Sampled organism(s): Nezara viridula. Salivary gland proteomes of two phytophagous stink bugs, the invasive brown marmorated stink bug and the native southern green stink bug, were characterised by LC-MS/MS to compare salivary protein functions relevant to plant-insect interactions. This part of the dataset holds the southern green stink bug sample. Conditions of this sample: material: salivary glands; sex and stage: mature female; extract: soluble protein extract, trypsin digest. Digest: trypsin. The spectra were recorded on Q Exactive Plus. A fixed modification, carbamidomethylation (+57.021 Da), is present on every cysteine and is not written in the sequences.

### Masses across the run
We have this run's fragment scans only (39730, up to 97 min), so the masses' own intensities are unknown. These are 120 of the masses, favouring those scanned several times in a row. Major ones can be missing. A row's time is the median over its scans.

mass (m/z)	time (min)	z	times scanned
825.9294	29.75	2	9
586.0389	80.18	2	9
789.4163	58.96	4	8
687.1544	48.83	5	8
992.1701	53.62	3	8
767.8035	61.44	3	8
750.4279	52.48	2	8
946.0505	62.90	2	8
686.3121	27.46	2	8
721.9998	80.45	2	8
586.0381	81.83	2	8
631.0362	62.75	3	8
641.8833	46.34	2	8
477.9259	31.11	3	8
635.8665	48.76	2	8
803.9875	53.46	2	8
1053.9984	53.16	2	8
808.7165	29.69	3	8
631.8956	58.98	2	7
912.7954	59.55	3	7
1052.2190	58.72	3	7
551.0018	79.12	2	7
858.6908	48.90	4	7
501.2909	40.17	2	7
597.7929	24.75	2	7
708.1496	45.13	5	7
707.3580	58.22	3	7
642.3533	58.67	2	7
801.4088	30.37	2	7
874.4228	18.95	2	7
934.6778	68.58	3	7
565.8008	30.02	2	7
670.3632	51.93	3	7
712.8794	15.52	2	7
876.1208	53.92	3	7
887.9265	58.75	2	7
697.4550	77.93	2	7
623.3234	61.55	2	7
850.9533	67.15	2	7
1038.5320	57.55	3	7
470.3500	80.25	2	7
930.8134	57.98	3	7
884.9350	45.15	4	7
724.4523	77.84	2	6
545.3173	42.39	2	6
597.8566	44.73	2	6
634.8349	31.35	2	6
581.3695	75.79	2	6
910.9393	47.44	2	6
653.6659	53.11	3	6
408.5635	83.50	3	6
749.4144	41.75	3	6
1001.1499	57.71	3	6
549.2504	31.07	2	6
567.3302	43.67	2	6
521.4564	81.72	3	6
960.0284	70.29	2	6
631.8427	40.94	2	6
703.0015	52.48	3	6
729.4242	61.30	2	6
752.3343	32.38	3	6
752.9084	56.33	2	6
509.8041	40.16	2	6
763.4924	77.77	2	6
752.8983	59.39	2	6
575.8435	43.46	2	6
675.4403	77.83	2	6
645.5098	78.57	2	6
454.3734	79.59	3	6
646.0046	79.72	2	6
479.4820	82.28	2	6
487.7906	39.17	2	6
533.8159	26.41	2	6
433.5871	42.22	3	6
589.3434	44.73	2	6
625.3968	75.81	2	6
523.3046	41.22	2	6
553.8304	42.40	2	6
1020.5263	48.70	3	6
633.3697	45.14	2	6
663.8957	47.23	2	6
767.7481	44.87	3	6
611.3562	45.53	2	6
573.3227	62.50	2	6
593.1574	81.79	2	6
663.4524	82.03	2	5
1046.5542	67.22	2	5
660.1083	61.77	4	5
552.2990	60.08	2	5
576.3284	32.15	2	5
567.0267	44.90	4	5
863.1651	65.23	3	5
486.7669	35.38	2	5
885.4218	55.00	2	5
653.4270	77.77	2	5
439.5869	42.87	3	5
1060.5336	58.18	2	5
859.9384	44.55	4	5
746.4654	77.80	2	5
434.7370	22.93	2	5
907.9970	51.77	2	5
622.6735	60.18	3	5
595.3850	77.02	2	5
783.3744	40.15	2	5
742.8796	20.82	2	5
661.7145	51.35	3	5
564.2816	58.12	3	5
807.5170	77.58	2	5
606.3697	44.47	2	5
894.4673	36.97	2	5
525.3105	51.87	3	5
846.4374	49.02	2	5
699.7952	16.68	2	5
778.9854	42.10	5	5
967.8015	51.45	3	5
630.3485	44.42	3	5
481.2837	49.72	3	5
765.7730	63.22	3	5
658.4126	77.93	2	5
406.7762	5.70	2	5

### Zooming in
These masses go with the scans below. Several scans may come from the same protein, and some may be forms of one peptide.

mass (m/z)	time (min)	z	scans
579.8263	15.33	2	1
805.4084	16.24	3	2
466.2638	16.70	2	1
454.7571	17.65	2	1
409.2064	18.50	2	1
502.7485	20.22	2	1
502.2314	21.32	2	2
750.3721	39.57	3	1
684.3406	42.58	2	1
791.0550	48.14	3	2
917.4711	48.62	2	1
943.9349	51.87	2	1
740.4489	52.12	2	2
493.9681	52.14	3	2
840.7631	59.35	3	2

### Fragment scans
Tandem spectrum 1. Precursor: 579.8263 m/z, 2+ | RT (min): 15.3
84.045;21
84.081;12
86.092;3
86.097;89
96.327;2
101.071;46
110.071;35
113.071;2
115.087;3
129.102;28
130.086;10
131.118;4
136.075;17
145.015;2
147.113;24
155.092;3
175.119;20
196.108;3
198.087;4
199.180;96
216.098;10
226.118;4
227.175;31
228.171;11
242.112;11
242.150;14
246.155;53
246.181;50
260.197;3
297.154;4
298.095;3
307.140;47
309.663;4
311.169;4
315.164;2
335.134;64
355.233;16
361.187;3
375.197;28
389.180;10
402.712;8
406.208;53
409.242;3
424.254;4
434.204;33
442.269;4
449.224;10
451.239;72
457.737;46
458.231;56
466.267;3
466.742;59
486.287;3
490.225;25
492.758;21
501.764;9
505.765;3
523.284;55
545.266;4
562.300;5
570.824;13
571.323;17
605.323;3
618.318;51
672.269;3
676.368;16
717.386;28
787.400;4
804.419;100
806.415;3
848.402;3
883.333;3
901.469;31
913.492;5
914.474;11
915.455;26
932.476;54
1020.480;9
Explained peaks:
m/z 175.119: y1 +R
m/z 246.155: y2 +A
m/z 375.197: y3 +E
m/z 490.225: y4 +D
m/z 618.318: y5 +K
m/z 309.663: y5++
m/z 717.386: y6 +V
m/z 804.419: y7 +S
m/z 402.712: y7++
m/z 932.476: y8 +Q
m/z 466.742: y8++
m/z 523.284: y9++ +L
m/z 227.175: b2 +LL
m/z 355.233: b3 +Q
m/z 442.269: b4 +S
m/z 913.492: b8
m/z 914.474: y8-H2O
m/z 915.455: y8-NH3
m/z 457.737: y8-H2O++
m/z 458.231: y8-NH3++
m/z 424.254: b4-H2O
m/z 199.180: a2
m/z 570.824: p-H2O++
m/z 198.087: int. QS-H2O
m/z 216.098: int. QS
m/z 228.171: int. VK
m/z 242.150: int. LQ
m/z 297.154: int. QSV-H2O
m/z 315.164: int. QSV
m/z 84.045: imm E-H2O
m/z 84.081: imm K-NH3
m/z 86.097: imm L/I
m/z 101.071: imm Q
m/z 571.323: p-H2O++ isotope
Peptide call: LLQSVKDEAR 99%

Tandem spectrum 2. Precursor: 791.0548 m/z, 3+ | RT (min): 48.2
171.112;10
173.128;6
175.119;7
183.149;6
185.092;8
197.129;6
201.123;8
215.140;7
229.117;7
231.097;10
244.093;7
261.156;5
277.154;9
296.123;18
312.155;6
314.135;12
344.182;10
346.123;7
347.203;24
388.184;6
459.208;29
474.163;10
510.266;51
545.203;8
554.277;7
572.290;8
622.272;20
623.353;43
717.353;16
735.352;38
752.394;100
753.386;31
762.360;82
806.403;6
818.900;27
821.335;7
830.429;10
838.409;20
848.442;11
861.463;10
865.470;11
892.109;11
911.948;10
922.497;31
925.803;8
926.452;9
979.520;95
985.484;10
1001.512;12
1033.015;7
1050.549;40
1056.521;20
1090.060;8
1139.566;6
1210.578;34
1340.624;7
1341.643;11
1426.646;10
Explained peaks:
m/z 175.119: y1 +R
m/z 347.203: y3 +TA
m/z 510.266: y4 +Y
m/z 623.353: y5 +L
m/z 752.394: y6 +E
m/z 865.470: y7 +I
m/z 922.497: y8 +G
m/z 979.520: y9 +G
m/z 1050.549: y10 +A
m/z 1210.578: y11 +C
m/z 1426.646: y13 +SE
m/z 762.360: y14++ +P
m/z 818.900: y15++ +L
m/z 229.117: b2 +LD
m/z 459.208: b4 +TE
m/z 572.290: b5 +L
m/z 735.352: b6 +Y
m/z 848.442: b7 +L
m/z 312.155: b3-H2O
m/z 554.277: b5-H2O
m/z 717.353: b6-H2O
m/z 830.429: b7-H2O
m/z 201.123: a2
m/z 171.112: int. GI
m/z 185.092: int. PS
m/z 231.097: int. TE
m/z 277.154: int. LY
m/z 296.123: int. PSE-H2O
m/z 314.135: int. PSE
m/z 344.182: int. TEL
m/z 346.123: int. DTE
m/z 474.163: int. PSEC
m/z 545.203: int. PSECA
Peptide call: LDTELYLPSECAGGIELYTAR 99%

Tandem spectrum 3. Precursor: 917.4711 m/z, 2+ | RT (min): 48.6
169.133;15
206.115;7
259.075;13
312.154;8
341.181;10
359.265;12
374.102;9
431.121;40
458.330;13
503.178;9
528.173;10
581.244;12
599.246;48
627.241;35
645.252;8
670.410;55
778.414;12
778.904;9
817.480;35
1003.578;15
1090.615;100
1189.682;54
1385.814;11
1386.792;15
Explained peaks:
m/z 359.265: y3 +LVK
m/z 458.330: y4 +V
m/z 670.410: y6 +PD
m/z 817.480: y7 +F
m/z 1003.578: y9 +SV
m/z 1090.615: y10 +S
m/z 1189.682: y11 +V
m/z 1385.814: y13 +PV
m/z 645.252: b6
m/z 259.075: b2-H2O
m/z 374.102: b3-H2O
m/z 431.121: b4-H2O
m/z 528.173: b5-H2O
m/z 627.241: b6-H2O
m/z 312.154: int. PDV
Peptide call: EM(+15.99)DGPVVSSVFPDVLVK 99%

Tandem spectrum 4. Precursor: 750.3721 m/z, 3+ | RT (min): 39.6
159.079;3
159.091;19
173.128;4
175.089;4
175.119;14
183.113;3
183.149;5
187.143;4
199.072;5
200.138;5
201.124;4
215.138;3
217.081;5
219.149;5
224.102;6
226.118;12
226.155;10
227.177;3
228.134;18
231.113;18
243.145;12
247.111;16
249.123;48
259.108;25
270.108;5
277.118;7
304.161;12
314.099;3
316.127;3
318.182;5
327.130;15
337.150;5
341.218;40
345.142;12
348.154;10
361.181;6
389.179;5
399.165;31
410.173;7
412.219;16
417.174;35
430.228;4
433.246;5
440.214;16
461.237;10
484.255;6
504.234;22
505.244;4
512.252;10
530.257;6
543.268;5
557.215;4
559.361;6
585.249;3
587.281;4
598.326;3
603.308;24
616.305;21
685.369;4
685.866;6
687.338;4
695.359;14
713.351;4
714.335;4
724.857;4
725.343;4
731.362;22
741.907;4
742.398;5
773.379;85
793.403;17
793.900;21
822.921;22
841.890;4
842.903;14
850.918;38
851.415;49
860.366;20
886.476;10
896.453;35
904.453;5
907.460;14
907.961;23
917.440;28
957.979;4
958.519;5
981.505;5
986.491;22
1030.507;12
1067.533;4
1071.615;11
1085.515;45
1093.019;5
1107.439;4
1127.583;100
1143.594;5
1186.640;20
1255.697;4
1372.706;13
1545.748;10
Explained peaks:
m/z 175.119: y1 +R
m/z 304.161: y2 +E
m/z 361.181: y3 +G
m/z 860.366: y8
m/z 1085.515: y10 +PK
m/z 543.268: y10++
m/z 724.857: y13++ +SYL
m/z 1545.748: y14 +P
m/z 773.379: y14++
m/z 822.921: y15++ +V
m/z 896.453: y16++ +F
m/z 981.505: y18++ +GI
m/z 217.081: b2 +ES
m/z 345.142: b4 +AG
m/z 1067.533: y10-H2O
m/z 199.072: b2-H2O
m/z 270.108: b3-H2O
m/z 327.130: b4-H2O
m/z 440.214: b5-H2O
m/z 587.281: b6-H2O
m/z 1372.706: b13-NH3
m/z 318.182: int. GIF
m/z 348.154: int. PSY
m/z 412.219: int. KPGE
m/z 461.237: int. PSYL
Peptide call: ESAGIFVPSYLPKPGETDGER 99%

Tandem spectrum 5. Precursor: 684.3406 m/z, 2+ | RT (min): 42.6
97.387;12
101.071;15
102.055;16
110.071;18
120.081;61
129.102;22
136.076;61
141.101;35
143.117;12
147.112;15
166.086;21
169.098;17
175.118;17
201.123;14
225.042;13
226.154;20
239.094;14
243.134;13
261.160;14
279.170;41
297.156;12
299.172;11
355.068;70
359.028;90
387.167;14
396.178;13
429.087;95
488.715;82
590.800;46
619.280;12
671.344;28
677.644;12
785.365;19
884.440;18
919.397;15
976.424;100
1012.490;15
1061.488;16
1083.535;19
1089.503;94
Explained peaks: none made
Peptide call: unassigned

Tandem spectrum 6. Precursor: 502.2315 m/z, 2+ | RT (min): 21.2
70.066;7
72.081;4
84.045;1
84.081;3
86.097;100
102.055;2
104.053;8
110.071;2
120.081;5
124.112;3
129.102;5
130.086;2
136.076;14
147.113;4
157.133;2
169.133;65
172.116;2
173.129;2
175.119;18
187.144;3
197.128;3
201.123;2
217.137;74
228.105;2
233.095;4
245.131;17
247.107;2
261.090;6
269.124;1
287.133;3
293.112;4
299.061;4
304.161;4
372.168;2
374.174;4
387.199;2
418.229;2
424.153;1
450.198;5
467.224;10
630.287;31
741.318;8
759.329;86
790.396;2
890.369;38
Explained peaks:
m/z 175.119: y1 +R
m/z 304.161: y2 +E
m/z 467.224: y3 +Y
m/z 630.287: y4 +Y
m/z 759.329: y5 +E
m/z 890.369: y6 +M
m/z 245.131: b2 +IM
m/z 374.174: b3 +E
m/z 287.133: y2-NH3
m/z 450.198: y3-NH3
m/z 741.318: y5-H2O
m/z 217.137: a2
m/z 233.095: int. ME-CO
m/z 261.090: int. ME
m/z 293.112: int. EY
m/z 424.153: int. MEY
m/z 84.045: imm E-H2O
m/z 86.097: imm L/I
m/z 102.055: imm E
m/z 104.053: imm M
m/z 136.076: imm Y
Peptide call: IMEYYER 99%

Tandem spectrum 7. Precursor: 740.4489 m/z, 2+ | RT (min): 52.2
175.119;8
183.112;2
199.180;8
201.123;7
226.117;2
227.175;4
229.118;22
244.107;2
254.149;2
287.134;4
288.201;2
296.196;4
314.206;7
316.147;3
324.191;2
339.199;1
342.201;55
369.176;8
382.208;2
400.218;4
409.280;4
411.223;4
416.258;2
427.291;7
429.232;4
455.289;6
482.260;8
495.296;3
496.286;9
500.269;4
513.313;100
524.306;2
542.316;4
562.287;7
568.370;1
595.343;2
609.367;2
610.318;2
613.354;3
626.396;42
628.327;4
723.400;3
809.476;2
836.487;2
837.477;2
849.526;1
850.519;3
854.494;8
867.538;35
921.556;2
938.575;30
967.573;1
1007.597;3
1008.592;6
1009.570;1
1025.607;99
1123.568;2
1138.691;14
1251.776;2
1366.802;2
Explained peaks:
m/z 175.119: y1 +R
m/z 288.201: y2 +I
m/z 416.258: y3 +Q
m/z 513.313: y4 +P
m/z 626.396: y5 +L
m/z 867.538: y7 +QL
m/z 938.575: y8 +A
m/z 1025.607: y9 +S
m/z 1138.691: y10 +I
m/z 1251.776: y11 +L
m/z 1366.802: y12 +D
m/z 229.118: b2 +LD
m/z 342.201: b3 +L
m/z 455.289: b4 +I
m/z 542.316: b5 +S
m/z 613.354: b6 +A
m/z 854.494: b8 +QL
m/z 967.573: b9 +L
m/z 496.286: y4-NH3
m/z 609.367: y5-NH3
m/z 850.519: y7-NH3
m/z 921.556: y8-NH3
m/z 1007.597: y9-H2O
m/z 324.191: b3-H2O
m/z 524.306: b5-H2O
m/z 595.343: b6-H2O
m/z 723.400: b7-H2O
m/z 836.487: b8-H2O
m/z 837.477: b8-NH3
m/z 201.123: a2
m/z 314.206: a3
m/z 427.291: a4
m/z 199.180: int. LI-CO
m/z 226.117: int. PQ
m/z 227.175: int. LI
m/z 287.134: int. SAQ
m/z 339.199: int. LPQ
m/z 400.218: int. ISAQ
m/z 429.232: int. DLIS
Peptide call: LDLISAQLLPQIR 99%

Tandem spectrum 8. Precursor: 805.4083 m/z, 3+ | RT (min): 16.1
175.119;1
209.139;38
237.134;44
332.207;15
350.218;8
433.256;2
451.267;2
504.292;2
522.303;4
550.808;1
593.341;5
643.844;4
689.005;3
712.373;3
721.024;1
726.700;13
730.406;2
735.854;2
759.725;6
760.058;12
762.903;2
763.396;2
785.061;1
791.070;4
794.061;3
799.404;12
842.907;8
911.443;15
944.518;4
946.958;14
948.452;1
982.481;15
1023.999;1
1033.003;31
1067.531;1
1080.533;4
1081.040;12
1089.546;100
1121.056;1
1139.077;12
Explained peaks:
m/z 1033.003: y18++
m/z 689.005: y18+++
m/z 1089.546: y19++ +L
m/z 726.700: y19+++
m/z 237.134: b2 +VH
m/z 350.218: b3 +L
m/z 1023.999: y18-H2O++
m/z 1080.533: y19-H2O++
m/z 1081.040: y19-NH3++
m/z 332.207: b3-H2O
m/z 209.139: a2
m/z 799.404: p-H2O+++
m/z 451.267: int. LSIH
Peptide call: VHLVQKLSIHNSDVTSCDFSK 35%; or none of these 65%

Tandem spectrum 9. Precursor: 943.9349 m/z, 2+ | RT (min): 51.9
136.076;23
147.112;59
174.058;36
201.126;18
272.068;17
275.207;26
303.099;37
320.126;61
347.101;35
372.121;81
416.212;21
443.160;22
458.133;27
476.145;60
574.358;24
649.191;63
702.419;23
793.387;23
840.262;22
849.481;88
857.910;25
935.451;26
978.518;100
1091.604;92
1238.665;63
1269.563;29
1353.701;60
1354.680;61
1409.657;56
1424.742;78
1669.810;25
Explained peaks:
m/z 147.112: y1 +K
m/z 275.207: y2 +K
m/z 574.358: y5 +DAL
m/z 702.419: y6 +Q
m/z 849.481: y7 +F
m/z 978.518: y8 +E
m/z 1091.604: y9 +L
m/z 1238.665: y10 +F
m/z 1353.701: y11 +D
m/z 1424.742: y12 +A
m/z 174.058: b1 +(+42.01)-M
m/z 303.099: b2 +E
m/z 649.191: b5 +CAD
m/z 347.101: int. CAD
m/z 476.145: int. ECAD
Peptide call: (+42.01)-MECADFLEFQDALKK 99%

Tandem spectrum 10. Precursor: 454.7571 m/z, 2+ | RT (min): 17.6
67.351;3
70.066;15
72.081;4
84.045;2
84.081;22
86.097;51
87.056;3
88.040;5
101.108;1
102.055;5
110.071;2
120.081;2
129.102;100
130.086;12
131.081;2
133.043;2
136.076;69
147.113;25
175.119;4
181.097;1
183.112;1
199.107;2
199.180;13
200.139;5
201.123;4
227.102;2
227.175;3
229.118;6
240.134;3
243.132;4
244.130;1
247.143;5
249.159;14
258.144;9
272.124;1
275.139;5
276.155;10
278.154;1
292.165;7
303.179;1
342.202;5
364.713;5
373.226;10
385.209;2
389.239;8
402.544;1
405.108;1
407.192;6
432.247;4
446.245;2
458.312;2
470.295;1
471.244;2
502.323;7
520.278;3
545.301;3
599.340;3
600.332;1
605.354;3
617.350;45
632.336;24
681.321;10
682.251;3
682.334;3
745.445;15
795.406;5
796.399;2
Explained peaks:
m/z 147.113: y1 +K
m/z 276.155: y2 +E
m/z 389.239: y3 +L
m/z 502.323: y4 +I
m/z 617.350: y5 +D
m/z 745.445: y6 +K
m/z 373.226: y6++
m/z 292.165: b2 +YK
m/z 407.192: b3 +D
m/z 520.278: b4 +I
m/z 129.102: y1-H2O
m/z 130.086: y1-NH3
m/z 258.144: y2-H2O
m/z 599.340: y5-H2O
m/z 364.713: y6-NH3++
m/z 275.139: b2-NH3
m/z 446.245: p-NH3++
m/z 199.180: int. IL-CO
m/z 201.123: int. DI-CO
m/z 227.175: int. IL
m/z 229.118: int. DI
m/z 243.132: int. LE
m/z 244.130: int. KD
m/z 342.202: int. DIL
m/z 470.295: int. KDIL
m/z 471.244: int. DILE
m/z 84.045: imm E-H2O
m/z 84.081: imm K-NH3
m/z 86.097: imm L/I
m/z 88.040: imm D
m/z 101.108: imm K
m/z 102.055: imm E
m/z 136.076: imm Y
Peptide call: YKDILEK 99%

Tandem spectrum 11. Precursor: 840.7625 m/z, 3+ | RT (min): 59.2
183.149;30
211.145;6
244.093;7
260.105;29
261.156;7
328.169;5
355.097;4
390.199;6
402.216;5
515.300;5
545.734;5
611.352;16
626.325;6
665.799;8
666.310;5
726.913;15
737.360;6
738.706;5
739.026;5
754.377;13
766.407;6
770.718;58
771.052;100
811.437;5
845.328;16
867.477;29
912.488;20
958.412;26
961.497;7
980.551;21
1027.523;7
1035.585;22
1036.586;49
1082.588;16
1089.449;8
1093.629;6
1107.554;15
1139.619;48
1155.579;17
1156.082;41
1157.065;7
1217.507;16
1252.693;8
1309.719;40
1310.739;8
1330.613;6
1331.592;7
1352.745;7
Explained peaks:
m/z 261.156: y2 +NK
m/z 390.199: y3 +E
m/z 626.325: y5 +HV
m/z 754.377: y6 +Q
m/z 867.477: y7 +I
m/z 980.551: y8 +L
m/z 1093.629: y9 +L
m/z 611.352: y10++ +Q
m/z 1352.745: y11 +M
m/z 1155.579: y19++
m/z 770.718: y19+++
m/z 211.145: b2 +PI
m/z 737.360: y6-NH3
m/z 183.149: a2
m/z 771.052: y19+++ isotope
m/z 1156.082: y19++ isotope
Peptide call: PIPPEYDNEIMQLLIQHVENK 99%

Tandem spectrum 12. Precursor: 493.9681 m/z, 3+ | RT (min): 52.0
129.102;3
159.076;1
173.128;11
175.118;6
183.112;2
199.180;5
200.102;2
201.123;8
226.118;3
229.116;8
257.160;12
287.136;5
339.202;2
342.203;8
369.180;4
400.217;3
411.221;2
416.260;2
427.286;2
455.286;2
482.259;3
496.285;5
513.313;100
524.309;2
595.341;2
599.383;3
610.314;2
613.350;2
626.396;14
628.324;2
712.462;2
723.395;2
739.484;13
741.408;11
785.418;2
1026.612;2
The same neutral mass as scan 7, at another charge and at about the same time. Recurring here: scan 7's b2, b3, b4, b6, y1, y3, y4 and y5.
Explained peaks:
m/z 175.118: y1 +R
m/z 416.260: y3 +QI
m/z 513.313: y4 +P
m/z 257.160: y4++
m/z 626.396: y5 +L
m/z 739.484: y6 +L
m/z 229.116: b2 +LD
m/z 342.203: b3 +L
m/z 455.286: b4 +I
m/z 613.350: b6 +SA
m/z 741.408: b7 +Q
m/z 496.285: y4-NH3
m/z 524.309: b5-H2O
m/z 595.341: b6-H2O
m/z 723.395: b7-H2O
m/z 201.123: a2
m/z 427.286: a4
m/z 159.076: int. SA
m/z 200.102: int. AQ
m/z 226.118: int. PQ
m/z 287.136: int. SAQ
m/z 339.202: int. LPQ
m/z 400.217: int. ISAQ
Peptide call: LDLISAQLLPQIR 99%

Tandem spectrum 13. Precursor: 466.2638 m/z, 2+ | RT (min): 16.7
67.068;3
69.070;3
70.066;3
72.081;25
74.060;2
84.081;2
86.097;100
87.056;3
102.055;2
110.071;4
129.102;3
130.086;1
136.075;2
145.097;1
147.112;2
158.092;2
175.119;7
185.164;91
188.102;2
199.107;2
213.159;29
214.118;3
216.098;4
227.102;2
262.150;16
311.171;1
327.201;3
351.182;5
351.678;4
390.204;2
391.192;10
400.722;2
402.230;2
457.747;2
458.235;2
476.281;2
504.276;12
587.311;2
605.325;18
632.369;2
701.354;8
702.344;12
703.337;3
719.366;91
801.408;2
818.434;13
Explained peaks:
m/z 175.119: y1 +R
m/z 262.150: y2 +S
m/z 391.192: y3 +E
m/z 504.276: y4 +L
m/z 605.325: y5 +T
m/z 719.366: y6 +N
m/z 818.434: y7 +V
m/z 213.159: b2 +IV
m/z 327.201: b3 +N
m/z 158.092: y1-NH3
m/z 587.311: y5-H2O
m/z 701.354: y6-H2O
m/z 702.344: y6-NH3
m/z 351.182: y6-H2O++
m/z 801.408: y7-NH3
m/z 185.164: a2
m/z 457.747: p-NH3++
m/z 188.102: int. NT-CO
m/z 214.118: int. VN
m/z 216.098: int. NT
m/z 72.081: imm V
m/z 74.060: imm T
m/z 86.097: imm L/I
m/z 87.056: imm N
m/z 102.055: imm E
Peptide call: IVNTLESR 99%

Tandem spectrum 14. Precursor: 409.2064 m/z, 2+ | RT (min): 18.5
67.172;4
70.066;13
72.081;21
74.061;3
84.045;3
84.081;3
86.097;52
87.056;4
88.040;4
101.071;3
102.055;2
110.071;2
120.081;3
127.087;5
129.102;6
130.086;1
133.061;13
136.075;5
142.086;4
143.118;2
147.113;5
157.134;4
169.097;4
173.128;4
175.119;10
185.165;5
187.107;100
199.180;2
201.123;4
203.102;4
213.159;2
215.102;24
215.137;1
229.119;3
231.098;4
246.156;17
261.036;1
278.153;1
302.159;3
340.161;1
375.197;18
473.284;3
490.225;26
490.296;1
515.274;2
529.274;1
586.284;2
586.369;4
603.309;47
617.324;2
Explained peaks:
m/z 175.119: y1 +R
m/z 246.156: y2 +A
m/z 375.197: y3 +E
m/z 490.225: y4 +D
m/z 603.309: y5 +L
m/z 302.159: y5++
m/z 215.102: b2 +DV
m/z 586.284: y5-NH3
m/z 88.040: a1
m/z 187.107: a2
m/z 185.165: int. VL-CO
m/z 201.123: int. LD-CO
m/z 213.159: int. VL
m/z 229.119: int. LD
m/z 72.081: imm V
m/z 84.045: imm E-H2O
m/z 86.097: imm L/I
m/z 102.055: imm E
Peptide call: DVLDEAR 98%

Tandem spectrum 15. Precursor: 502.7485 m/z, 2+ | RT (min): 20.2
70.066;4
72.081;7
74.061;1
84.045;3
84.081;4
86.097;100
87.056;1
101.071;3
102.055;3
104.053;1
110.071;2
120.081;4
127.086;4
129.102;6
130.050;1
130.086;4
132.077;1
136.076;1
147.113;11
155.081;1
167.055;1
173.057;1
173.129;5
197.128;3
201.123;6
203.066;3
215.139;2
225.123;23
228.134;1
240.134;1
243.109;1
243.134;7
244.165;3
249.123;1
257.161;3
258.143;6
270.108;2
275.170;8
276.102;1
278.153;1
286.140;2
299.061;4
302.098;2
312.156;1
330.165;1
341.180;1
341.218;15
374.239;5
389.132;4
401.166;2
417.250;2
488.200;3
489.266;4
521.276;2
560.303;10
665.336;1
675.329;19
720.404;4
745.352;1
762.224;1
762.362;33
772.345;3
Explained peaks:
m/z 147.113: y1 +K
m/z 275.170: y2 +Q
m/z 374.239: y3 +V
m/z 489.266: y4 +D
m/z 560.303: y5 +A
m/z 675.329: y6 +D
m/z 762.362: y7 +S
m/z 130.050: b1 +(+42.01)-S
m/z 243.134: b2 +L
m/z 330.165: b3 +S
m/z 129.102: y1-H2O
m/z 130.086: y1-NH3
m/z 257.161: y2-H2O
m/z 258.143: y2-NH3
m/z 225.123: b2-H2O
m/z 312.156: b3-H2O
m/z 102.055: a1
m/z 215.139: a2
m/z 173.129: int. LS-CO
m/z 201.123: int. LS
m/z 203.066: int. SD
m/z 228.134: int. VQ
m/z 286.140: int. ADV
m/z 302.098: int. DAD
m/z 389.132: int. SDAD
m/z 401.166: int. DADV
m/z 72.081: imm V
m/z 84.045: imm Q-NH3
m/z 84.081: imm K-NH3
m/z 86.097: imm L/I
m/z 101.071: imm Q
Peptide call: (+42.01)-SLSDADVQK 99%

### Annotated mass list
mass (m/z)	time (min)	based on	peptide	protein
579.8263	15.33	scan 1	LLQSVKDEAR	Uncharacterized protein (A0A9P0MS19)
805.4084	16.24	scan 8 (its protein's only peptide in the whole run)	VHLVQKLSIHNSDVTSCDFSK (only a guess)	U-box domain-containing protein (A0A9P0HJG4), if the peptide is right (rests on one peptide)
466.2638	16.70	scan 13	IVNTLESR	Uncharacterized protein (A0A9P0MS19)
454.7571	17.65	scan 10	YKDILEK	Uncharacterized protein (A0A9P0MS19)
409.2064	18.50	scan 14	DVLDEAR	Uncharacterized protein (A0A9P0MS19)
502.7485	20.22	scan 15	(+42.01)-SLSDADVQK	Uncharacterized protein (A0A9P0MS19)
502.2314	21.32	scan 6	IMEYYER	Uncharacterized protein (A0A9P0MS19)
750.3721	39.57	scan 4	ESAGIFVPSYLPKPGETDGER	Succinate dehydrogenase assembly factor 2, mitochondrial (A0A9P0E9E0)
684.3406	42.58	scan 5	no label	-
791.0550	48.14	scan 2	LDTELYLPSECAGGIELYTAR	Uncharacterized protein (A0A9P0MS19)
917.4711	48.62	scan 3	EM(+15.99)DGPVVSSVFPDVLVK	Uncharacterized protein (A0A9P0MS19)
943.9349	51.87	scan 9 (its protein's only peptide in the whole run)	(+42.01)-MECADFLEFQDALKK	Protein MIX23 (A0A9P0MY95) (rests on one peptide)
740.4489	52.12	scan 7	LDLISAQLLPQIR	Uncharacterized protein (A0A9P0MS19)
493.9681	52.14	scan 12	LDLISAQLLPQIR	Uncharacterized protein (A0A9P0MS19)
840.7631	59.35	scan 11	PIPPEYDNEIMQLLIQHVENK	Succinate dehydrogenase assembly factor 2, mitochondrial (A0A9P0E9E0)

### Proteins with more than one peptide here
- Scans 1, 2, 3, 6, 7, 10, 12, 13, 14 and 15: 9 peptides of Uncharacterized protein (NEZAVI_LOCUS11323, A0A9P0MS19). These scans cover residues 2-10, 53-59, 93-99, 102-118, 138-154, 167-187 and 192-212 of its 226 residues.
- Scans 4 and 11: 2 peptides of Succinate dehydrogenase assembly factor 2, mitochondrial (NEZAVI_LOCUS3932, A0A9P0E9E0). These scans cover residues 35-55 and 116-136 of its 154 residues.